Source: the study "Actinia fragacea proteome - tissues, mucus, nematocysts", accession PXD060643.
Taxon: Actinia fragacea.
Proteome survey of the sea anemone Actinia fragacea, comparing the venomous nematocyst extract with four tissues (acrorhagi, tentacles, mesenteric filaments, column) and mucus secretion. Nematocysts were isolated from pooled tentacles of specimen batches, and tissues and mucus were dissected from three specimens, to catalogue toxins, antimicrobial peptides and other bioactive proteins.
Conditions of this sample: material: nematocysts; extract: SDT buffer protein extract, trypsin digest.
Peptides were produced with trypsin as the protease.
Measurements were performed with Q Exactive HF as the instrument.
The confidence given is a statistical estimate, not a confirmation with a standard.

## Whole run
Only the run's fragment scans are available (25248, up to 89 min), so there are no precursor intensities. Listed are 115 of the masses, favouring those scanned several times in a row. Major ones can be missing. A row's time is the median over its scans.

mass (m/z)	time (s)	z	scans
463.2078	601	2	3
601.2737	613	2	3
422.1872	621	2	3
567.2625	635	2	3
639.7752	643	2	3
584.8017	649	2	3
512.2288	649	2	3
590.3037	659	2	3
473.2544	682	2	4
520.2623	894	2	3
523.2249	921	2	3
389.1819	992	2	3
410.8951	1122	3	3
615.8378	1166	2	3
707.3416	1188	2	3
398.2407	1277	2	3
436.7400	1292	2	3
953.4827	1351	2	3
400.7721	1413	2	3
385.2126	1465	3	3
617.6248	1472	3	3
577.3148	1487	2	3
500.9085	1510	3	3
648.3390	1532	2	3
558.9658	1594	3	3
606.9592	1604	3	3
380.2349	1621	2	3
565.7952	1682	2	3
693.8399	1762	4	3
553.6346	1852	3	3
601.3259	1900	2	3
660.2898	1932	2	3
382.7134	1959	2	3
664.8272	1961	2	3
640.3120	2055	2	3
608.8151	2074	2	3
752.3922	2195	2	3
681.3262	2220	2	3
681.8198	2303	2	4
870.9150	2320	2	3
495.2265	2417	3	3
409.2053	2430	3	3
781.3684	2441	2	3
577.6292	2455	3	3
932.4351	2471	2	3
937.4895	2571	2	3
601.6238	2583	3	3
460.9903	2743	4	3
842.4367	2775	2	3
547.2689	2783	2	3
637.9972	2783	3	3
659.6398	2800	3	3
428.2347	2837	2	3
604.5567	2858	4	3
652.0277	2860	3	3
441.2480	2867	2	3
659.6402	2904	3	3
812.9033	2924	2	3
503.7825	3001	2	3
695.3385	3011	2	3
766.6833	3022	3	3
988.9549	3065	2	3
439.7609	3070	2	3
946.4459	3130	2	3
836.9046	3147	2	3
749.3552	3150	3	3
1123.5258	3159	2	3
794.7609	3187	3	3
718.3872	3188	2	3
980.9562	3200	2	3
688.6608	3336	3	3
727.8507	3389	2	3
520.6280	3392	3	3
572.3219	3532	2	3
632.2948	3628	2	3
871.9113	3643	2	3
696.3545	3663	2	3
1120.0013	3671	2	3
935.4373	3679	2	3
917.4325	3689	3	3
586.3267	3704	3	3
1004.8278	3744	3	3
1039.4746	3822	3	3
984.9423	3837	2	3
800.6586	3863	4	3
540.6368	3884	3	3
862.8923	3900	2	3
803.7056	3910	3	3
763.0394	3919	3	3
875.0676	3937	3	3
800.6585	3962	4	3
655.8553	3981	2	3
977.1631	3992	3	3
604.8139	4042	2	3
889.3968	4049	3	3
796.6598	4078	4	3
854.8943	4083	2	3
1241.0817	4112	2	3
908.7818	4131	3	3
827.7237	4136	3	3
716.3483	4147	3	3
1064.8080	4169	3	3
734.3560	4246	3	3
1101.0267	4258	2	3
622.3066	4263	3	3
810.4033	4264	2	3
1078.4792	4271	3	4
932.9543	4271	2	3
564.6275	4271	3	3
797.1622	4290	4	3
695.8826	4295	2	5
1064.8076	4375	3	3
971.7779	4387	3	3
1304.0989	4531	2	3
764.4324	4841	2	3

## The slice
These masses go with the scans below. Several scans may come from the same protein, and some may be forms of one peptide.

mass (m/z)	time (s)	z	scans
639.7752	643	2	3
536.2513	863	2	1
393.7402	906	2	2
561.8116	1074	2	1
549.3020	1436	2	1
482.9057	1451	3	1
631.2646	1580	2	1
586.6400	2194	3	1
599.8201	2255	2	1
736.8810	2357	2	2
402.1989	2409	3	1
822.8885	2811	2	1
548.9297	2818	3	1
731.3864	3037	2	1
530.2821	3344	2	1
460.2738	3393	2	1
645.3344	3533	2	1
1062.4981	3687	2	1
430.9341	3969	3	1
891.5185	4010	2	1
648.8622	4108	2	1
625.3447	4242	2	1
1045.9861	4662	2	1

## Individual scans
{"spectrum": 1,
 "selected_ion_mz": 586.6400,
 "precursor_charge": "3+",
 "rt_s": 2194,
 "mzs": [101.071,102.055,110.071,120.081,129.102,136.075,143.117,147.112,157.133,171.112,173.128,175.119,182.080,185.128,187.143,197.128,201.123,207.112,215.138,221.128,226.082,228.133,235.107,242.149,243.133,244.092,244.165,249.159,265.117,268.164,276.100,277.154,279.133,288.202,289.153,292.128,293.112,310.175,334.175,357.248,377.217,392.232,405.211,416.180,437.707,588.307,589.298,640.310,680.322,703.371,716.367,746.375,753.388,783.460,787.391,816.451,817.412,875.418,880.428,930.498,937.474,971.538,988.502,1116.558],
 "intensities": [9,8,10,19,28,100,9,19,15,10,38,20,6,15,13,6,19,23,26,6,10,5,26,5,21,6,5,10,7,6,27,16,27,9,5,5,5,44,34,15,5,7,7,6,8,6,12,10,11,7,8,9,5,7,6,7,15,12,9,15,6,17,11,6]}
Interpretation: LATLNEQLENEAKER (confidence 90%)
From: Myosin-10-like (LOC116307794, A0A6P8J216, Actinia tenebrosa)
Ions assigned: 175.119 (y1), 157.133 (a2), 185.128 (b2), 875.418 (y7), 988.502 (y8), 680.322 (y11++), 101.071 (imm(Q)), 746.375 (y6), 102.055 (imm(E)), 1116.558 (y9), 268.164 (b3-H2O), 787.391 (y13++)

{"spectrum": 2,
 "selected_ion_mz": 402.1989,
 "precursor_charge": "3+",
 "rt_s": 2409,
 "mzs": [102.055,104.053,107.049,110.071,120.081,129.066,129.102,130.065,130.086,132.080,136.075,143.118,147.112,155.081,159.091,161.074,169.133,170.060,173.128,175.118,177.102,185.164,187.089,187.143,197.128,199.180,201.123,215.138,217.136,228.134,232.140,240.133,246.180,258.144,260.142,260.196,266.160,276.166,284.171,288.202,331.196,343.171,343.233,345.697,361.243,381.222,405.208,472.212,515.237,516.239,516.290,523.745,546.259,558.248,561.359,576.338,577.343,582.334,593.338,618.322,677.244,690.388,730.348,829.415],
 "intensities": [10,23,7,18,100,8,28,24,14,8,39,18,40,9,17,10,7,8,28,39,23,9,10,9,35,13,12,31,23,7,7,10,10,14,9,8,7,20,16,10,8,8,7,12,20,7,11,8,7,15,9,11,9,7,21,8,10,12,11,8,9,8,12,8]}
Interpretation: MMIVFDSPHK (confidence 99%)
From: Myoferlin-like isoform X1 (LOC116287042, A0A6P8HAM2, Actinia tenebrosa)
Ions assigned: 120.081 (imm(F)), 147.112 (y1), 129.102 (y1-H2O), 104.053 (imm(M)), 110.071 (imm(H)), 284.171 (y2), 130.086 (y1-NH3), 730.348 (y6), 829.415 (y7), 381.222 (y3), 266.160 (y2-H2O)

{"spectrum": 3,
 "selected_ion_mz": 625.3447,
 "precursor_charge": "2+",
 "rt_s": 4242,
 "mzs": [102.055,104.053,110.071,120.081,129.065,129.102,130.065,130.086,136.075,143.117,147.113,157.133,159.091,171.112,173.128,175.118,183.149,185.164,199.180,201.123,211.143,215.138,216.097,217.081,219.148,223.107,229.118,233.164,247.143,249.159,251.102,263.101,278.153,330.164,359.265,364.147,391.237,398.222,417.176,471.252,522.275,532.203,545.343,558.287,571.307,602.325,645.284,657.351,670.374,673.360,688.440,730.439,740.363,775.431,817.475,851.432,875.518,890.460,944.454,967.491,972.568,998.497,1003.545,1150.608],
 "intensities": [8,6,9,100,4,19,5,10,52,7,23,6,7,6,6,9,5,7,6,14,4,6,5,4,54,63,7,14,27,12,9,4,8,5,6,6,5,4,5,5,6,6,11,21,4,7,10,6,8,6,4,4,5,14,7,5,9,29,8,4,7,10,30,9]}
Interpretation: VFIDTEWLVK (confidence 99%)
From: Uncharacterized protein LOC116288602 (LOC116288602, A0A6P8HF94, Actinia tenebrosa)
Ions assigned: 120.081 (imm(F)), 219.148 (a2), 1003.545 (y8), 890.460 (y7), 247.143 (b2), 147.113 (y1), 558.287 (b5-H2O), 129.102 (y1-H2O), 201.123 (internal ID-CO), 775.431 (y6), 545.343 (y4), 130.086 (y1-NH3), 1150.608 (y9), 102.055 (imm(E)), 229.118 (internal ID), 159.091 (imm(W)), 359.265 (y3), 532.203 (internal DTEW), 417.176 (internal TEW), 330.164 (internal IDT), 217.081 (internal DT)

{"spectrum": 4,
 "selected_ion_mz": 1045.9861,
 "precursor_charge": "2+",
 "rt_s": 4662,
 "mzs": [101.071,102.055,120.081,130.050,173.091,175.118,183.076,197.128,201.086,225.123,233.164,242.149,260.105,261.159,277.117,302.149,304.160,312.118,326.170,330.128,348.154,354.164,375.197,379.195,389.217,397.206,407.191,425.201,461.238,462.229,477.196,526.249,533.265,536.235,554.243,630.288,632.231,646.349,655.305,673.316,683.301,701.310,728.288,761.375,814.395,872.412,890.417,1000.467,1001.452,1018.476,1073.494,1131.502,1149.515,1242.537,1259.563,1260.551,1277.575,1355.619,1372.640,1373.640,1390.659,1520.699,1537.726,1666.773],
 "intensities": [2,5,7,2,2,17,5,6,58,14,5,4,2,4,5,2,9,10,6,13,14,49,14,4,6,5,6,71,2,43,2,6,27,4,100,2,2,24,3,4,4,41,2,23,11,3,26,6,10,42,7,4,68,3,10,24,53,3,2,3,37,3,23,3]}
Interpretation: (pyro)-QLEAEFLQMQEDLASAER (confidence 99%)
From: Myosin-10-like (LOC116307794, A0A6P8J216, Actinia tenebrosa)
Ions assigned: 554.243 (b5), 425.201 (b4), 1149.515 (y10), 201.086 (internal EA), 1277.575 (y11), 354.164 (b3), 462.229 (y4), 1018.476 (y9), 701.310 (b6), 1390.659 (y12), 533.265 (y5), 890.417 (y8), 1260.551 (y11-NH3), 646.349 (y6), 1537.726 (y13), 761.375 (y7), 175.118 (y1), 225.123 (b2), 375.197 (y3), 348.154 (internal AEF), 330.128 (internal EAE), 814.395 (b7), 1259.563 (y11-H2O), 1001.452 (y9-NH3), 312.118 (internal EAE-H2O), 304.160 (y2), 1073.494 (b9), 120.081 (imm(F)), 526.249 (a5), 389.217 (internal FLQ), 407.191 (b4-H2O), 197.128 (a2), 326.170 (a3), 1000.467 (y9-H2O), 102.055 (imm(E)), 397.206 (a4), 277.117 (internal EF), 233.164 (internal FL-CO), 183.076 (internal EA-H2O), 242.149 (internal LQ), 683.301 (b6-H2O), 536.235 (b5-H2O), 261.159 (internal FL), 1131.502 (y10-H2O), 673.316 (a6), 1666.773 (y14), 1373.640 (y12-NH3), 1520.699 (y13-NH3), 872.412 (y8-H2O), 173.091 (internal EA-CO), 477.196 (internal EAEF), 101.071 (imm(Q)), 630.288 (y11-H2O++), 1372.640 (y12-H2O), 260.105 (internal QM), 461.238 (internal AEFL)

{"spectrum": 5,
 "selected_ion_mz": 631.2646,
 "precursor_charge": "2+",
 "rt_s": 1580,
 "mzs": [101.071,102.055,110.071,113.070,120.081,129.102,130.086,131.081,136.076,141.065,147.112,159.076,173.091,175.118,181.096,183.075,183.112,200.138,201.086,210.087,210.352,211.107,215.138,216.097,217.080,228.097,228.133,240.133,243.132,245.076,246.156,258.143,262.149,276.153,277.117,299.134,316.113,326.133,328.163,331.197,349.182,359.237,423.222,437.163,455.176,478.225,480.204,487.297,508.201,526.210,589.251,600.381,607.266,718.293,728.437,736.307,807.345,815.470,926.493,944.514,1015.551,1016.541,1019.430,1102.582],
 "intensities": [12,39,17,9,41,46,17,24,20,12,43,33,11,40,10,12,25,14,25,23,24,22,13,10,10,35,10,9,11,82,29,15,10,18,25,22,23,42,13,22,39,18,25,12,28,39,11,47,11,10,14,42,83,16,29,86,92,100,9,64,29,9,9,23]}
Interpretation: (pyro)-QVDEAEEESSR (confidence 99%)
From: Myosin-10-like (LOC116307794, A0A6P8J216, Actinia tenebrosa)
Ions assigned: 807.345 (y7), 736.307 (y6), 607.266 (y5), 326.133 (b3), 175.118 (y1), 102.055 (imm(E)), 349.182 (y3), 478.225 (y4), 455.176 (b4), 183.112 (a2), 316.113 (internal DEA), 211.107 (b2), 718.293 (y6-H2O), 589.251 (y5-H2O), 437.163 (b4-H2O), 101.071 (imm(Q)), 508.201 (b5-H2O), 262.149 (y2), 526.210 (b5)

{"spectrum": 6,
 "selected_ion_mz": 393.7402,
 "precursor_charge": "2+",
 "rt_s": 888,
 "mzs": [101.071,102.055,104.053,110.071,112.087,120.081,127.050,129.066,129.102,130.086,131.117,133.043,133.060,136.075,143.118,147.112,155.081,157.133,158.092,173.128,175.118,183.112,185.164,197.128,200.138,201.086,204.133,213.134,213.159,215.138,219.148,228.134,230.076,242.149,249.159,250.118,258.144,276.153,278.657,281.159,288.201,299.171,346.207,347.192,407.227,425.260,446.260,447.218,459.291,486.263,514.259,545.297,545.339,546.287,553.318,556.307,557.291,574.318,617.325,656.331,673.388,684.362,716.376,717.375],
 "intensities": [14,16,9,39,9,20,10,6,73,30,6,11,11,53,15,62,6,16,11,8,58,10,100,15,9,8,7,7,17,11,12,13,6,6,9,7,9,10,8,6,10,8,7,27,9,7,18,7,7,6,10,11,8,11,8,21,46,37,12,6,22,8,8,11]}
Interpretation: LVQVAEK (confidence 99%)
From: DNA damage-binding protein 1-like (LOC116287078, A0A6P8HA27, Actinia tenebrosa)
Ions assigned: 185.164 (a2), 129.102 (y1-H2O), 147.112 (y1), 557.291 (y5-NH3), 574.318 (y5), 130.086 (y1-NH3), 347.192 (y3), 673.388 (y6), 556.307 (y5-H2O), 446.260 (y4), 213.159 (b2), 102.055 (imm(E)), 101.071 (imm(Q)), 276.153 (y2), 258.144 (y2-H2O), 278.657 (y5-H2O++), 299.171 (internal QVA)

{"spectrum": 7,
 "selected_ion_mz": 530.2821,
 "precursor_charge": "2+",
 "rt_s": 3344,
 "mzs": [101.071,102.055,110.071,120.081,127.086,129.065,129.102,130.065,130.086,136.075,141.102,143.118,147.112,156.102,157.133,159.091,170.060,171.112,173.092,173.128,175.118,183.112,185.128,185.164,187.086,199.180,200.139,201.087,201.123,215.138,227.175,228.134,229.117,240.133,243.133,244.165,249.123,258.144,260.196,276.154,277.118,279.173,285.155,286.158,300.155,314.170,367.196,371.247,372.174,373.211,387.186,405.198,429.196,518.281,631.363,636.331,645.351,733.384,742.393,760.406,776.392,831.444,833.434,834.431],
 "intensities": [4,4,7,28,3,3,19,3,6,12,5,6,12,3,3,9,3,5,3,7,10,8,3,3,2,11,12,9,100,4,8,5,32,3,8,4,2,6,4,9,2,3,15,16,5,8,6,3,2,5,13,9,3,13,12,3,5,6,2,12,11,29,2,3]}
Interpretation: DLAEIIEEK (confidence 99%)
From: Uncharacterized protein LOC116288602 (LOC116288602, A0A6P8HF94, Actinia tenebrosa)
Ions assigned: 201.123 (a2), 229.117 (b2), 831.444 (y7), 129.102 (y1-H2O), 387.186 (y3-H2O), 518.281 (y4), 631.363 (y5), 760.406 (y6), 147.112 (y1), 199.180 (internal II-CO), 201.087 (internal AE), 405.198 (y3), 276.154 (y2), 314.170 (internal LAE), 227.175 (internal II), 243.133 (internal EI), 130.086 (y1-NH3), 258.144 (y2-H2O), 300.155 (b3), 102.055 (imm(E)), 215.138 (internal EI-CO), 429.196 (b4), 157.133 (internal LA-CO), 185.128 (internal LA), 173.092 (internal AE-CO), 742.393 (y6-H2O), 372.174 (internal IEE)

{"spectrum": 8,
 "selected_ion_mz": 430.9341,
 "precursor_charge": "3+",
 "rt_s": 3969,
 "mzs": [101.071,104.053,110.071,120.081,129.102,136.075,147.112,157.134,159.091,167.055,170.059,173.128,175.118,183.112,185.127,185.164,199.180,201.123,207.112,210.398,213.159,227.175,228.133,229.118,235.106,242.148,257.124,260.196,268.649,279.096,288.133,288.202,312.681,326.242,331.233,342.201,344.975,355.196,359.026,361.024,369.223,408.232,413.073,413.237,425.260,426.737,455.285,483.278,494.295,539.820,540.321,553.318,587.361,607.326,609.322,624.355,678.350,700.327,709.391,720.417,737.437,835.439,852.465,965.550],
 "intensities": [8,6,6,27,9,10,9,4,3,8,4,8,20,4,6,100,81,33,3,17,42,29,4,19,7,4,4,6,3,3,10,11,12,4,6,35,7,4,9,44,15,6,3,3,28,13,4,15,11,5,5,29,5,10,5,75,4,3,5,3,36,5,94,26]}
Interpretation: VLLLDIAQHLR (confidence 99%)
From: Uncharacterized protein LOC116288602 (LOC116288602, A0A6P8HF94, Actinia tenebrosa)
Ions assigned: 185.164 (a2), 852.465 (y7), 199.180 (internal LL-CO), 624.355 (y5), 213.159 (b2), 737.437 (y6), 342.201 (internal LLD), 201.123 (internal LD-CO), 553.318 (y4), 227.175 (internal LL), 425.260 (y3), 965.550 (y8), 175.118 (y1), 229.118 (internal LD), 369.223 (y6++), 483.278 (y8++), 426.737 (y7++), 312.681 (y5++), 288.202 (y2), 607.326 (y5-NH3), 101.071 (imm(Q)), 110.071 (imm(H)), 185.127 (internal IA), 408.232 (y3-NH3), 540.321 (y9++ iso1), 539.820 (y9++), 835.439 (y7-NH3), 587.361 (y10-H2O++), 455.285 (internal LLLD), 157.134 (internal IA-CO), 326.242 (b3), 413.237 (internal LDIA), 268.649 (y4-NH3++), 720.417 (y6-NH3)

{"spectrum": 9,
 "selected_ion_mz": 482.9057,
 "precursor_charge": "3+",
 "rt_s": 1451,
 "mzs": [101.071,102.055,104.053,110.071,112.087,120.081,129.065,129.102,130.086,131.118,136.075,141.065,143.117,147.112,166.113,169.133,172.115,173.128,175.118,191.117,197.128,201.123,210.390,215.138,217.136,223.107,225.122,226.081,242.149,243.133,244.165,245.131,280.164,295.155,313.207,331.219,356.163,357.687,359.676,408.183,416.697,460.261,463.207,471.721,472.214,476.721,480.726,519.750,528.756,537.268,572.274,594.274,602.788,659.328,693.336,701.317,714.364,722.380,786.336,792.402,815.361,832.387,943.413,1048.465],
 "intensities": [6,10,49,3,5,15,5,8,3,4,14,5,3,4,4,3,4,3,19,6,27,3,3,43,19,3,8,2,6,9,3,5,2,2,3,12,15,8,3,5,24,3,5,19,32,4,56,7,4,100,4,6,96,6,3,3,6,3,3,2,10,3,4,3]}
Interpretation: ELMLQNEEERR (confidence 99%)
From: Myosin-10-like (LOC116307794, A0A6P8J216, Actinia tenebrosa)
Ions assigned: 537.268 (y8++), 602.788 (y9++), 480.726 (y7++), 104.053 (imm(M)), 215.138 (a2), 472.214 (y7-NH3++), 416.697 (y6++), 217.136 (internal LM-CO), 175.118 (y1), 471.721 (y7-H2O++), 356.163 (b3-H2O), 331.219 (y2), 815.361 (y6-NH3), 102.055 (a1), 243.133 (b2), 225.122 (b2-H2O), 594.274 (y9-NH3++), 101.071 (imm(Q)), 659.328 (y10++), 242.149 (internal LQ), 245.131 (internal LM), 112.087 (imm(R-NH3)), 408.183 (y6-NH3++), 943.413 (y7-NH3), 528.756 (y8-NH3++), 572.274 (y4-NH3), 166.113 (y2++), 832.387 (y6), 460.261 (y3), 359.676 (y5++), 701.317 (y5-NH3), 313.207 (y2-H2O), 295.155 (y4++)

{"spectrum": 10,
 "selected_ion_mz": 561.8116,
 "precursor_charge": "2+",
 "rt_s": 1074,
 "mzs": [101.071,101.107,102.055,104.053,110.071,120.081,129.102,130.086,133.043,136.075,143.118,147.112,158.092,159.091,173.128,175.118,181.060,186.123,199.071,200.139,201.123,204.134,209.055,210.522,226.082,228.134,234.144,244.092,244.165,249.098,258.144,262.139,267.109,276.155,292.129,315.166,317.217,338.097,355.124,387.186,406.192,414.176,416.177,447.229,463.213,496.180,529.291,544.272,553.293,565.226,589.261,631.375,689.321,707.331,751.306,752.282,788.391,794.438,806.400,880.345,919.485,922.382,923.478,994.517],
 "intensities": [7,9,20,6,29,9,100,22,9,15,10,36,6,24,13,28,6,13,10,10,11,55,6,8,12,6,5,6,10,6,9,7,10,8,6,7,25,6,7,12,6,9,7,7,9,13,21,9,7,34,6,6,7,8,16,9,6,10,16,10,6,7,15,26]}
Interpretation: KAEYQSVLGK (confidence 99%)
From: Glycine--tRNA ligase (LOC116287542, A0A6P8H396, Actinia tenebrosa)
Ions assigned: 129.102 (y1-H2O), 204.134 (y2), 147.112 (y1), 994.517 (y9), 317.217 (y3), 130.086 (y1-NH3), 102.055 (imm(E)), 806.400 (b7), 136.075 (imm(Y)), 923.478 (y8), 186.123 (y2-H2O), 794.438 (y7), 200.139 (b2), 101.107 (a1), 707.331 (b6), 101.071 (imm(Q)), 553.293 (p-NH3++), 315.166 (internal QSV), 689.321 (b6-H2O), 788.391 (b7-H2O), 631.375 (y6), 919.485 (b8)

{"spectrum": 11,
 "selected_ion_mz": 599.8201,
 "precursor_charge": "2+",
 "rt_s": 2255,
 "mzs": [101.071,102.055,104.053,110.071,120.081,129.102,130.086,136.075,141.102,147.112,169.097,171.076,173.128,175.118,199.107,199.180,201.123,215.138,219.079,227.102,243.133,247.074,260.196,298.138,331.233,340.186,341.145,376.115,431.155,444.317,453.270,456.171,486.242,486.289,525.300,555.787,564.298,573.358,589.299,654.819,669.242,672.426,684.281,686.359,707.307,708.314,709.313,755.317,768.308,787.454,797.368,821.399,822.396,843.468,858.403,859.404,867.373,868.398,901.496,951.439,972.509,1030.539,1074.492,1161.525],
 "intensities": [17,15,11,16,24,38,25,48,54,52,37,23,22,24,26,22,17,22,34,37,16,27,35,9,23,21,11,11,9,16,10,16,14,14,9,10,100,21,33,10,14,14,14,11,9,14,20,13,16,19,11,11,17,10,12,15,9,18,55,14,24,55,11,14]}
Interpretation: unknown

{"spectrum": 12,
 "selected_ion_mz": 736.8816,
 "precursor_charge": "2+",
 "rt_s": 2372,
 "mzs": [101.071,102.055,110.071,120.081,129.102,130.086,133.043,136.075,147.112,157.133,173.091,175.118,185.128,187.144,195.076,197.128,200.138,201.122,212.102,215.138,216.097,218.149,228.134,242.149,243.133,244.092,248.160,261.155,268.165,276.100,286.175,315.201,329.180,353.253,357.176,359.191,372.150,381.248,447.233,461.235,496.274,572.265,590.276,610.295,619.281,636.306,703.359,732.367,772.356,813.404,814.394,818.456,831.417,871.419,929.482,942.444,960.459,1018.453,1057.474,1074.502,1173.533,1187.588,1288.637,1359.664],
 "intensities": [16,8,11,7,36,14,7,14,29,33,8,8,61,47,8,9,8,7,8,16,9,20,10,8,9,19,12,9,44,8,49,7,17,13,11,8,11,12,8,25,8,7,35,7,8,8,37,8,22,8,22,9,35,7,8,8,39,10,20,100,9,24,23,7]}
Compared with scan 1, this peptide measures about 285.15 Da lighter. Recurring here: that scan's b2. Moved by the same mass: that scan's y6 to 461.235 (y4 here), y7 to 590.276 (y5 here), y8 to 703.359 (y6 here), y9 to 831.417 (y7 here).
Interpretation: LATLNEQLENEAK (confidence 99%)
From: Myosin-10-like (LOC116307794, A0A6P8J216, Actinia tenebrosa)
Ions assigned: 1074.502 (y9), 185.128 (b2), 286.175 (b3), 187.144 (internal TL-CO), 268.165 (b3-H2O), 960.459 (y8), 703.359 (y6), 129.102 (y1-H2O), 831.417 (y7), 590.276 (y5), 157.133 (a2), 147.112 (y1), 461.235 (y4), 1187.588 (y10), 1288.637 (y11), 814.394 (y7-NH3), 1057.474 (y9-NH3), 218.149 (y2), 244.092 (internal NE), 329.180 (y3-H2O), 101.071 (imm(Q)), 215.138 (internal TL), 130.086 (y1-NH3), 381.248 (b4-H2O), 357.176 (internal LNE), 372.150 (internal NEQ), 228.134 (internal LN), 197.128 (internal TL-H2O), 216.097 (internal NE-CO), 243.133 (internal LE), 942.444 (y8-H2O), 173.091 (internal AT), 102.055 (imm(E)), 496.274 (b5-NH3), 242.149 (internal QL), 200.138 (y2-H2O), 636.306 (y11-NH3++), 813.404 (y7-H2O), 1359.664 (y12), 201.122 (y2-NH3), 572.265 (y5-H2O)

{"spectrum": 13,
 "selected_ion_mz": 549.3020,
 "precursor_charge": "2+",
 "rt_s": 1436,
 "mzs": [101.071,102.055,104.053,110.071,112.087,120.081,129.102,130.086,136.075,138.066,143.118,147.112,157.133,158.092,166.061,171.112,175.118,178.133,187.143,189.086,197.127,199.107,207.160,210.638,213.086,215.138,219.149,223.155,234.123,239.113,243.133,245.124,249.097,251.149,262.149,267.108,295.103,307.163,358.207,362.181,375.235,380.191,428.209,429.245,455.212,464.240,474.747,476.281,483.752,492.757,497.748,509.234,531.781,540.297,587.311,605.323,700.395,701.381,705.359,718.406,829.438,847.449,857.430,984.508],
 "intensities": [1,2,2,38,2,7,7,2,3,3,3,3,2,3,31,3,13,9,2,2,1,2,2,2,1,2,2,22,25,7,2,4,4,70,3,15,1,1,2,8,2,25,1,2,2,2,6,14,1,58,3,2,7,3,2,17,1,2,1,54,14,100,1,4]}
Interpretation: LHELETLSR (confidence 99%)
From: Myosin-10-like (LOC116307794, A0A6P8J216, Actinia tenebrosa)
Ions assigned: 847.449 (y7), 251.149 (b2), 492.757 (y8++), 718.406 (y6), 110.071 (imm(H)), 380.191 (b3), 223.155 (a2), 605.323 (y5), 267.108 (internal HE), 476.281 (y4), 829.438 (y7-H2O), 175.118 (y1), 239.113 (internal HE-CO), 249.097 (internal HE-H2O), 245.124 (y2-NH3), 984.508 (y8), 540.297 (p-H2O++), 158.092 (y1-NH3), 262.149 (y2), 215.138 (internal TL), 375.235 (y3), 587.311 (y5-H2O), 701.381 (y6-NH3), 358.207 (y3-NH3), 187.143 (internal TL-CO), 509.234 (internal HELE), 243.133 (internal EL), 102.055 (imm(E)), 112.087 (imm(R-NH3)), 705.359 (b6-H2O), 483.752 (y8-H2O++), 700.395 (y6-H2O), 197.127 (internal TL-H2O)

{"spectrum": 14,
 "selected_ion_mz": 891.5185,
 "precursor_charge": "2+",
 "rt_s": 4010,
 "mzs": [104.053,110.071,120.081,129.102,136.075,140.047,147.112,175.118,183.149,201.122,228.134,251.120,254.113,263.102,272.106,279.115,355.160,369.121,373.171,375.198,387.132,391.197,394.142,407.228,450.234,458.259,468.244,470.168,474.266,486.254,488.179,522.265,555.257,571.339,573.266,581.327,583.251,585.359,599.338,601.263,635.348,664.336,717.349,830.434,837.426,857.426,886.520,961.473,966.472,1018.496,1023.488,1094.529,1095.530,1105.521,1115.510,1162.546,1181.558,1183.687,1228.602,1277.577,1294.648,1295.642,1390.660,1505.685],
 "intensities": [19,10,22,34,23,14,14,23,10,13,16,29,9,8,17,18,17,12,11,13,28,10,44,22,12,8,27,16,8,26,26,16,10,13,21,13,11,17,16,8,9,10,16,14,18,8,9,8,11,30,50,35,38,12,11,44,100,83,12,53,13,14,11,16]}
Interpretation: TPPSTIPTVTLSPEVLK via the M+2 peak (confidence 45%)
From: Tudor domain-containing protein 7-like isoform X1 (LOC116305116, A0A6P8IY85, Actinia tenebrosa), if the peptide is right
Ions assigned: 1183.687 (y11), 129.102 (y1-H2O), 585.359 (y5), 147.112 (y1), 886.520 (y8)

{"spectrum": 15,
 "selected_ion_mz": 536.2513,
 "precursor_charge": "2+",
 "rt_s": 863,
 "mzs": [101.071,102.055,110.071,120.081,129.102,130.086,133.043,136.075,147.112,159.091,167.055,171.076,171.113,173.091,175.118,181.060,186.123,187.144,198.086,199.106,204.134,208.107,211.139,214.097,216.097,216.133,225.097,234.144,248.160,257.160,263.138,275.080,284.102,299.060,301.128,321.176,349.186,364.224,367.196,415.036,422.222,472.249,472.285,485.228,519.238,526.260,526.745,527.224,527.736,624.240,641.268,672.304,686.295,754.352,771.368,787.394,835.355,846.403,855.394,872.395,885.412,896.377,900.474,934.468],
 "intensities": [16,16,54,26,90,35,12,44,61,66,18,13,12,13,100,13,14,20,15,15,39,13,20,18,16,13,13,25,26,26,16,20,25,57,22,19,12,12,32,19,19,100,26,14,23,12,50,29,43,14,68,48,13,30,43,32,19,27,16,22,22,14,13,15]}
Interpretation: QSTINC(cam)YGK via the M+1 peak (confidence 99%)
From: DNA damage-binding protein 1-like (LOC116287078, A0A6P8HA27, Actinia tenebrosa)
Ions assigned: 129.102 (y1-H2O), 641.268 (y5), 147.112 (y1), 526.745 (p-H2O++), 136.075 (imm(Y)), 204.134 (y2), 130.086 (y1-NH3), 367.196 (y3), 754.352 (y6), 527.224 (y4), 855.394 (y7), 216.097 (b2), 101.071 (a1), 198.086 (b2-H2O), 186.123 (y2-H2O), 624.240 (y5-NH3), 686.295 (b6-H2O), 526.260 (b5-H2O), 133.043 (imm(C(cam))), 349.186 (y3-H2O)

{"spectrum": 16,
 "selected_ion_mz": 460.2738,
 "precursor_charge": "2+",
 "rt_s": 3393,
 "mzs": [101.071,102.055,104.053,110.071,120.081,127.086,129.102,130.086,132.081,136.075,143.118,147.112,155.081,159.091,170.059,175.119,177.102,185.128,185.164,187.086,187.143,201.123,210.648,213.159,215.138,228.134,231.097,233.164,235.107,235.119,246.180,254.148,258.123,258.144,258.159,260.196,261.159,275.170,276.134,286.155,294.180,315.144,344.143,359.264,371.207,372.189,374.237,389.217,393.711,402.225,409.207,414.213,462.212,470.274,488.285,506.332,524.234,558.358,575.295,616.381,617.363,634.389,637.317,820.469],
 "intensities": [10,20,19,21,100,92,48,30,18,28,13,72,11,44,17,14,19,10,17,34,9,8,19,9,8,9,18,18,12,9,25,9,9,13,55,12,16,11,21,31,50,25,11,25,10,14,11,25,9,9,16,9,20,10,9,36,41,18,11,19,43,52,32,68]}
Interpretation: VWQFLVK (confidence 99%)
From: Glycine--tRNA ligase (LOC116287542, A0A6P8H396, Actinia tenebrosa)
Ions assigned: 120.081 (imm(F)), 147.112 (y1), 820.469 (y6), 258.159 (a2), 634.389 (y5), 129.102 (y1-H2O), 159.091 (imm(W)), 617.363 (y5-NH3), 506.332 (y4), 286.155 (b2), 130.086 (y1-NH3), 359.264 (y3), 246.180 (y2), 389.217 (internal QFL), 462.212 (internal WQF), 575.295 (internal WQFL), 101.071 (imm(Q)), 488.285 (internal QFLV), 414.213 (b3), 402.225 (y6-NH3++)

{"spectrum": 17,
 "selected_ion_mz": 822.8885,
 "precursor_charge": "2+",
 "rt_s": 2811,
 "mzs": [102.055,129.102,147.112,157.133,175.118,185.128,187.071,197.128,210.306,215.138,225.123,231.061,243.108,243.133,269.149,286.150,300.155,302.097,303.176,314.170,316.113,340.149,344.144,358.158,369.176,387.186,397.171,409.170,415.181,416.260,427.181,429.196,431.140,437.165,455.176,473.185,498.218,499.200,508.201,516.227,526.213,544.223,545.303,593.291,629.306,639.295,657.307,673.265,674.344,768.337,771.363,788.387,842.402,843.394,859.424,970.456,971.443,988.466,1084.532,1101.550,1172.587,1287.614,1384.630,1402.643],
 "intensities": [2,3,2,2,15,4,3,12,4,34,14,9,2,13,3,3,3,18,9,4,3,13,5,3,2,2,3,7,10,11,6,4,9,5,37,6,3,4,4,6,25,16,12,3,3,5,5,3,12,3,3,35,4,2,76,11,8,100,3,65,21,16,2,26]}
Interpretation: ELDDALEANEELQR (confidence 99%)
From: Myosin-10-like (LOC116307794, A0A6P8J216, Actinia tenebrosa)
Ions assigned: 988.466 (y8), 859.424 (y7), 1101.550 (y9), 455.176 (b4-H2O), 788.387 (y6), 215.138 (a2), 1402.643 (y12), 526.213 (b5-H2O), 1172.587 (y10), 302.097 (internal DDA), 544.223 (b5), 1287.614 (y11), 175.118 (y1), 225.123 (b2-H2O), 340.149 (b3-H2O), 243.133 (b2), 545.303 (y4), 674.344 (y5), 416.260 (y3), 970.456 (y8-H2O), 415.181 (internal LDDA), 231.061 (internal DD), 303.176 (y2), 473.185 (b4), 516.227 (a5), 657.307 (b6), 344.144 (internal LDD), 639.295 (b6-H2O), 314.170 (internal ALE), 185.128 (internal AL), 429.196 (internal DALE), 842.402 (y7-NH3), 358.158 (b3), 187.071 (internal DA), 771.363 (y6-NH3), 286.150 (y2-NH3), 300.155 (internal DAL), 1084.532 (y9-NH3), 768.337 (b7-H2O), 102.055 (a1), 157.133 (internal AL-CO), 1384.630 (y12-H2O)

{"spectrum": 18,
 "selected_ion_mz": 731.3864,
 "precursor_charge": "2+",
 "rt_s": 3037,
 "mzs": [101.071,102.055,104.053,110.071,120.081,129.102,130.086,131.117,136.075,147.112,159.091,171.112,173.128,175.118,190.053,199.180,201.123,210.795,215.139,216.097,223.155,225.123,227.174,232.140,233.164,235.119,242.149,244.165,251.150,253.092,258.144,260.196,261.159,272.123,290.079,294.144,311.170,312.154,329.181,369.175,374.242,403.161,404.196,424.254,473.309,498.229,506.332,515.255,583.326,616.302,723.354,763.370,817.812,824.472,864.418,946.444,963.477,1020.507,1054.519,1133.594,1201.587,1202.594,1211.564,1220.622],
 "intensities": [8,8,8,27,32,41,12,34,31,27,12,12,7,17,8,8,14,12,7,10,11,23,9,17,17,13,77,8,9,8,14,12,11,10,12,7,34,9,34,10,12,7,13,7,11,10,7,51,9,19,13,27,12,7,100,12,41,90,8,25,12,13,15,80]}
Interpretation: LQSLGVTFTPGEGR (confidence 99%)
From: Ammonium transporter Rh type B-like (LOC116288864, A0A6P8HG80, Actinia tenebrosa)
Ions assigned: 864.418 (y8), 1020.507 (y10), 1220.622 (y12), 242.149 (b2), 515.255 (y5), 963.477 (y9), 311.170 (b3-H2O), 329.181 (b3), 120.081 (imm(F)), 763.370 (y7), 1133.594 (y11), 225.123 (b2-NH3), 616.302 (y6), 232.140 (y2), 175.118 (y1), 201.123 (internal SL), 258.144 (internal SLG), 171.112 (internal LG), 498.229 (y5-NH3), 216.097 (internal QS), 312.154 (b3-NH3), 101.071 (imm(Q)), 102.055 (imm(E)), 173.128 (internal SL-CO), 424.254 (b4-H2O)

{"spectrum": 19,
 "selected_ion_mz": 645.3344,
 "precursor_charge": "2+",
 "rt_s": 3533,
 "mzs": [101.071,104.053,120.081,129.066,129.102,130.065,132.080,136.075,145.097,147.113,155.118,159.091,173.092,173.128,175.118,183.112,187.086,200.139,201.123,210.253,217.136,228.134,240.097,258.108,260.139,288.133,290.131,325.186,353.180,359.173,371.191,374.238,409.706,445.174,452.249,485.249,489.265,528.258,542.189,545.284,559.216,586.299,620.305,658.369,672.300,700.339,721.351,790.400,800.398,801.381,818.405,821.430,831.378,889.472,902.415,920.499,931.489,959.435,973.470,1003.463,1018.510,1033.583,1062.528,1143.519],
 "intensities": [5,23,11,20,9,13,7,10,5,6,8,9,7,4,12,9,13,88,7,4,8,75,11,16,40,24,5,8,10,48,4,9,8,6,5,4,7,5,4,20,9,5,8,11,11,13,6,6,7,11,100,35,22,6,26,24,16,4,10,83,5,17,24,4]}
Interpretation: TAVEVLC(cam)WGVR (confidence 90%)
From: Myoferlin-like isoform X1 (LOC116287042, A0A6P8HAM2, Actinia tenebrosa)
Ions assigned: 175.118 (y1), 159.091 (imm(W)), 173.092 (b2), 889.472 (y7), 790.400 (y6), 1018.510 (y8), 586.299 (y10-NH3++), 145.097 (a2)
Likely co-fragmented peptide: TWTAMNTYFR, charge 2, m/z 645.80; its peaks: 288.133 (b2), 485.249 (y3), 700.339 (y5), 831.378 (y6), 902.415 (y7), 1003.463 (y8)

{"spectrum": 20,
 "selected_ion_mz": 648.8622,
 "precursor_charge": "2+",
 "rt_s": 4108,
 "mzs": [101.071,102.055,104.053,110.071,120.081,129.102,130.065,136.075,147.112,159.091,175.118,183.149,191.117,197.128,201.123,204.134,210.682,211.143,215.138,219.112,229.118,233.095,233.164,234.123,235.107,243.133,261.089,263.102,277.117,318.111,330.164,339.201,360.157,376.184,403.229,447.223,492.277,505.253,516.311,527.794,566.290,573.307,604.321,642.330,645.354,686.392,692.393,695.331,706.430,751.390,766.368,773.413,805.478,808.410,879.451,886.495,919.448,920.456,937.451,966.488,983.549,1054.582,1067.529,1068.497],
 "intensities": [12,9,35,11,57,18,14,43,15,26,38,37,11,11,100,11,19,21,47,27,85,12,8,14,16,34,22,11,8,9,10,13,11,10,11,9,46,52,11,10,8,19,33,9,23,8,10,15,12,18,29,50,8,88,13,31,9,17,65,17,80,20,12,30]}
Interpretation: ELAPLQELIDR (confidence 99%)
From: MOB kinase activator 1B (LOC116303940, A0A6P8IRE6, Actinia tenebrosa)
Ions assigned: 983.549 (y8), 773.413 (y6), 215.138 (a2), 492.277 (y8++), 175.118 (y1), 243.133 (b2), 886.495 (y7), 645.354 (y5), 1054.582 (y9), 339.201 (internal PLQ), 101.071 (imm(Q)), 516.311 (y4), 403.229 (y3), 527.794 (y9++), 102.055 (a1)
Likely co-fragmented peptide: DLTSLAEYVER, charge 2, m/z 648.33; its peaks: 229.118 (b2), 330.164 (b3), 566.290 (y4), 695.331 (y5), 766.368 (y6), 879.451 (y7), 966.488 (y8), 1067.529 (y9)

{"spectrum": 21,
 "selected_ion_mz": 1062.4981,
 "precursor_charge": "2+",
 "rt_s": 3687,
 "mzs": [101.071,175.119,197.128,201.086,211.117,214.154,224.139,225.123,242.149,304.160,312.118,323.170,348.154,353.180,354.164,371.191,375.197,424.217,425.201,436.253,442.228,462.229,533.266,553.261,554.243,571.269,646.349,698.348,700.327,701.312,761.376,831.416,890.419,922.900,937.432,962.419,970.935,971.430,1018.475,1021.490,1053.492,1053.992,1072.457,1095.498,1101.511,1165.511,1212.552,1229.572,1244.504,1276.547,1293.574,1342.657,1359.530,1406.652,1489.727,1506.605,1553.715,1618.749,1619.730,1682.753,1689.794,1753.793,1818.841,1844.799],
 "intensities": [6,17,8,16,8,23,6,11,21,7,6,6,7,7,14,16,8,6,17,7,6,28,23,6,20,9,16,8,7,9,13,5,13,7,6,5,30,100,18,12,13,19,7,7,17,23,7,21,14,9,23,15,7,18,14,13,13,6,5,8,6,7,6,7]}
Relative to scan 4, the neutral mass is about 33.02 Da heavier. Shared peaks include scan 4's y2, y3, y4, y5, y6, y7, y8 and y9.
Interpretation: QLEAEFLQM(ox)QEDLASAER (confidence 99%)
From: Myosin-10-like (LOC116307794, A0A6P8J216, Actinia tenebrosa)
Ions assigned: 462.229 (y4), 1293.574 (y11), 533.266 (y5), 214.154 (a2), 1165.511 (y10), 242.149 (b2), 1229.572 (y11-CH4SO), 554.243 (b5-NH3), 1053.992 (p-NH3++), 1018.475 (y9), 1406.652 (y12), 175.119 (y1), 1101.511 (y10-CH4SO), 425.201 (b4-NH3), 201.086 (internal EA), 371.191 (b3), 646.349 (y6), 1342.657 (y12-CH4SO), 1489.727 (y13-CH4SO), 354.164 (b3-NH3), 1553.715 (y13), 1053.492 (p-H2O++), 890.419 (y8), 761.376 (y7), 225.123 (b2-NH3), 1276.547 (y11-NH3), 701.312 (b6-NH3), 571.269 (b5), 1682.753 (y14), 375.197 (y3), 348.154 (internal AEF), 353.180 (b3-H2O), 700.327 (b6-H2O), 1753.793 (y15), 304.160 (y2), 553.261 (b5-H2O), 101.071 (a1), 424.217 (b4-H2O), 1818.841 (y16-CH4SO), 1689.794 (y15-CH4SO), 224.139 (b2-H2O), 442.228 (b4), 831.416 (b7)

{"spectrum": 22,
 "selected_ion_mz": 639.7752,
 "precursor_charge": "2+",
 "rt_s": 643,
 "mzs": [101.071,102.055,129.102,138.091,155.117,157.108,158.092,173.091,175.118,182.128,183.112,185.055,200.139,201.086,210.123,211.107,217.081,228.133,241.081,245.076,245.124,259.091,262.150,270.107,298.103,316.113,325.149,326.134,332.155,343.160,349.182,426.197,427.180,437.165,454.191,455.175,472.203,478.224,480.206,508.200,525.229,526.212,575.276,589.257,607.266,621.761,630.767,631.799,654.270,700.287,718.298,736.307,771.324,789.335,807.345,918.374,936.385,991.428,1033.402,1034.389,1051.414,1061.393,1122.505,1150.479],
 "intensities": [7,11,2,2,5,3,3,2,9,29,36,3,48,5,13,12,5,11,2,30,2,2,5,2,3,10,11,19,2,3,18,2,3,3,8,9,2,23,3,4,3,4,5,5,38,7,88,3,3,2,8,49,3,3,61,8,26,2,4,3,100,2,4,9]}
Compared with scan 5, this peptide measures about 17.02 Da heavier. Recurring here: scan 5's y1, y2, y3, y4, y5, y6 and y7. Moved by the same mass: scan 5's b2 to 228.133, b3 to 343.160, b4 to 472.203.
Interpretation: QVDEAEEESSR (confidence 99%)
From: Myosin-10-like (LOC116307794, A0A6P8J216, Actinia tenebrosa)
Ions assigned: 1051.414 (y9), 630.767 (p-H2O++), 807.345 (y7), 736.307 (y6), 200.139 (a2), 607.266 (y5), 245.076 (internal DE), 936.385 (y8), 478.224 (y4), 326.134 (b3-NH3), 349.182 (y3), 210.123 (b2-H2O), 211.107 (b2-NH3), 102.055 (imm(E)), 325.149 (b3-H2O), 228.133 (b2), 316.113 (internal DEA), 175.118 (y1), 455.175 (b4-NH3), 1150.479 (y10), 718.298 (y6-H2O), 918.374 (y8-H2O), 454.191 (b4-H2O), 101.071 (a1), 217.081 (internal ES), 262.150 (y2), 201.086 (internal EA), 589.257 (y5-H2O), 1033.402 (y9-H2O), 526.212 (y9++), 1034.389 (y9-NH3), 654.270 (b6-H2O), 158.092 (y1-NH3), 789.335 (y7-H2O), 298.103 (internal DEA-H2O), 525.229 (b5-H2O), 157.108 (y1-H2O), 343.160 (b3), 332.155 (y3-NH3), 241.081 (internal EE-H2O), 173.091 (internal EA-CO), 259.091 (internal EE), 472.203 (b4), 245.124 (y2-NH3)

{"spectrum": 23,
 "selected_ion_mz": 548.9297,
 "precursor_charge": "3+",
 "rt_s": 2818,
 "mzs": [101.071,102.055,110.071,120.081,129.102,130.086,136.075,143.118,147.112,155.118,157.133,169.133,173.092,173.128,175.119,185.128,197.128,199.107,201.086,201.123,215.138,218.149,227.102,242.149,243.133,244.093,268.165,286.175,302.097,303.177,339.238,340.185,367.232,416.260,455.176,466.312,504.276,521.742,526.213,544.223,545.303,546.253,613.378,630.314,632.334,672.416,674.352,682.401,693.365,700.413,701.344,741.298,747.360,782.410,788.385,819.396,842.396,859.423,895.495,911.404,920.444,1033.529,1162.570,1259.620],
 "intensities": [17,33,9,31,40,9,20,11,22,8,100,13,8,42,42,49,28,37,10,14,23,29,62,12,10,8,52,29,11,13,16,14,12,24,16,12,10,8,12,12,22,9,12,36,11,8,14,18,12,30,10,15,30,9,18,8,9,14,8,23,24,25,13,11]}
The same neutral mass as scan 17, at another charge and at about the same time. Shared peaks include that scan's b2, b5, y1, y2, y3, y4, y6 and y7.
Interpretation: ELDDALEANEELQR (confidence 99%)
From: Myosin-10-like (LOC116307794, A0A6P8J216, Actinia tenebrosa)
Ions assigned: 175.119 (y1), 102.055 (a1), 416.260 (y3), 215.138 (a2), 545.303 (y4), 788.385 (y6), 101.071 (imm(Q)), 455.176 (b4-H2O), 859.423 (y7), 303.177 (y2), 526.213 (b5-H2O), 544.223 (b5), 243.133 (b2), 842.396 (y7-NH3)

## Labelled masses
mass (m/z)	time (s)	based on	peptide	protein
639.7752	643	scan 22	QVDEAEEESSR	Myosin-10-like (A0A6P8J216)
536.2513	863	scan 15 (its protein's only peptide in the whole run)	QSTINC(cam)YGK via the M+1 peak	DNA damage-binding protein 1-like (A0A6P8HA27) (rests on one peptide)
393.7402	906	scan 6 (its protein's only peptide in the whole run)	LVQVAEK	DNA damage-binding protein 1-like (A0A6P8HA27) (rests on one peptide)
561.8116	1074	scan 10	KAEYQSVLGK	Glycine--tRNA ligase (A0A6P8H396)
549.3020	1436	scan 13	LHELETLSR	Myosin-10-like (A0A6P8J216)
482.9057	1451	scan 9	ELMLQNEEERR	Myosin-10-like (A0A6P8J216)
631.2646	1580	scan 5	(pyro)-QVDEAEEESSR	Myosin-10-like (A0A6P8J216)
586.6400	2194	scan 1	LATLNEQLENEAKER	Myosin-10-like (A0A6P8J216)
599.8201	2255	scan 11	unknown	-
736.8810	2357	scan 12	LATLNEQLENEAK	Myosin-10-like (A0A6P8J216)
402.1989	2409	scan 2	MMIVFDSPHK	Myoferlin-like isoform X1 (A0A6P8HAM2)
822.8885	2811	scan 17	ELDDALEANEELQR	Myosin-10-like (A0A6P8J216)
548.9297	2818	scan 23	ELDDALEANEELQR	Myosin-10-like (A0A6P8J216)
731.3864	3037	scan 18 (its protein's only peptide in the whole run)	LQSLGVTFTPGEGR	Ammonium transporter Rh type B-like (A0A6P8HG80) (rests on one peptide)
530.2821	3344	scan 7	DLAEIIEEK	Uncharacterized protein LOC116288602 (A0A6P8HF94)
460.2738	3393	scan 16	VWQFLVK	Glycine--tRNA ligase (A0A6P8H396)
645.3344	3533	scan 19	TAVEVLC(cam)WGVR	Myoferlin-like isoform X1 (A0A6P8HAM2)
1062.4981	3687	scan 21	QLEAEFLQM(ox)QEDLASAER	Myosin-10-like (A0A6P8J216)
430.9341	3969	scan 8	VLLLDIAQHLR	Uncharacterized protein LOC116288602 (A0A6P8HF94)
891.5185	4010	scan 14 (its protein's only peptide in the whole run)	TPPSTIPTVTLSPEVLK via the M+2 peak (only a guess)	Tudor domain-containing protein 7-like isoform X1 (A0A6P8IY85), if the peptide is right (rests on one peptide)
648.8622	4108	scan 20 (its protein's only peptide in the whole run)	ELAPLQELIDR	MOB kinase activator 1B (A0A6P8IRE6) (rests on one peptide)
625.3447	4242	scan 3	VFIDTEWLVK	Uncharacterized protein LOC116288602 (A0A6P8HF94)
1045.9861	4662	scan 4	(pyro)-QLEAEFLQMQEDLASAER	Myosin-10-like (A0A6P8J216)

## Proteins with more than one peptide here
- Scans 1, 4, 5, 9, 12, 13, 17, 21, 22 and 23: 7 peptides of Myosin-10-like (LOC116307794, A0A6P8J216, Actinia tenebrosa). These scans cover residues 1672-1689, 1789-1797, 1811-1825, 1841-1851, 1873-1883 and 1894-1907 of its 1961 residues.
- Scans 2 and 19: 2 peptides of Myoferlin-like isoform X1 (LOC116287042, A0A6P8HAM2, Actinia tenebrosa). These scans cover residues 1019-1028 and 1191-1201 of its 1938 residues.
- Scans 3, 7 and 8: 3 peptides of Uncharacterized protein LOC116288602 (LOC116288602, A0A6P8HF94, Actinia tenebrosa). These scans cover residues 6-16, 185-193 and 709-718 of its 1303 residues.
- Scans 6 and 15: 2 peptides of DNA damage-binding protein 1-like (LOC116287078, A0A6P8HA27, Actinia tenebrosa). These scans cover residues 254-262 and 868-874 of its 1150 residues.
- Scans 10 and 16: 2 peptides of Glycine--tRNA ligase (LOC116287542, A0A6P8H396, Actinia tenebrosa). These scans cover residues 240-249 and 417-423 of its 643 residues.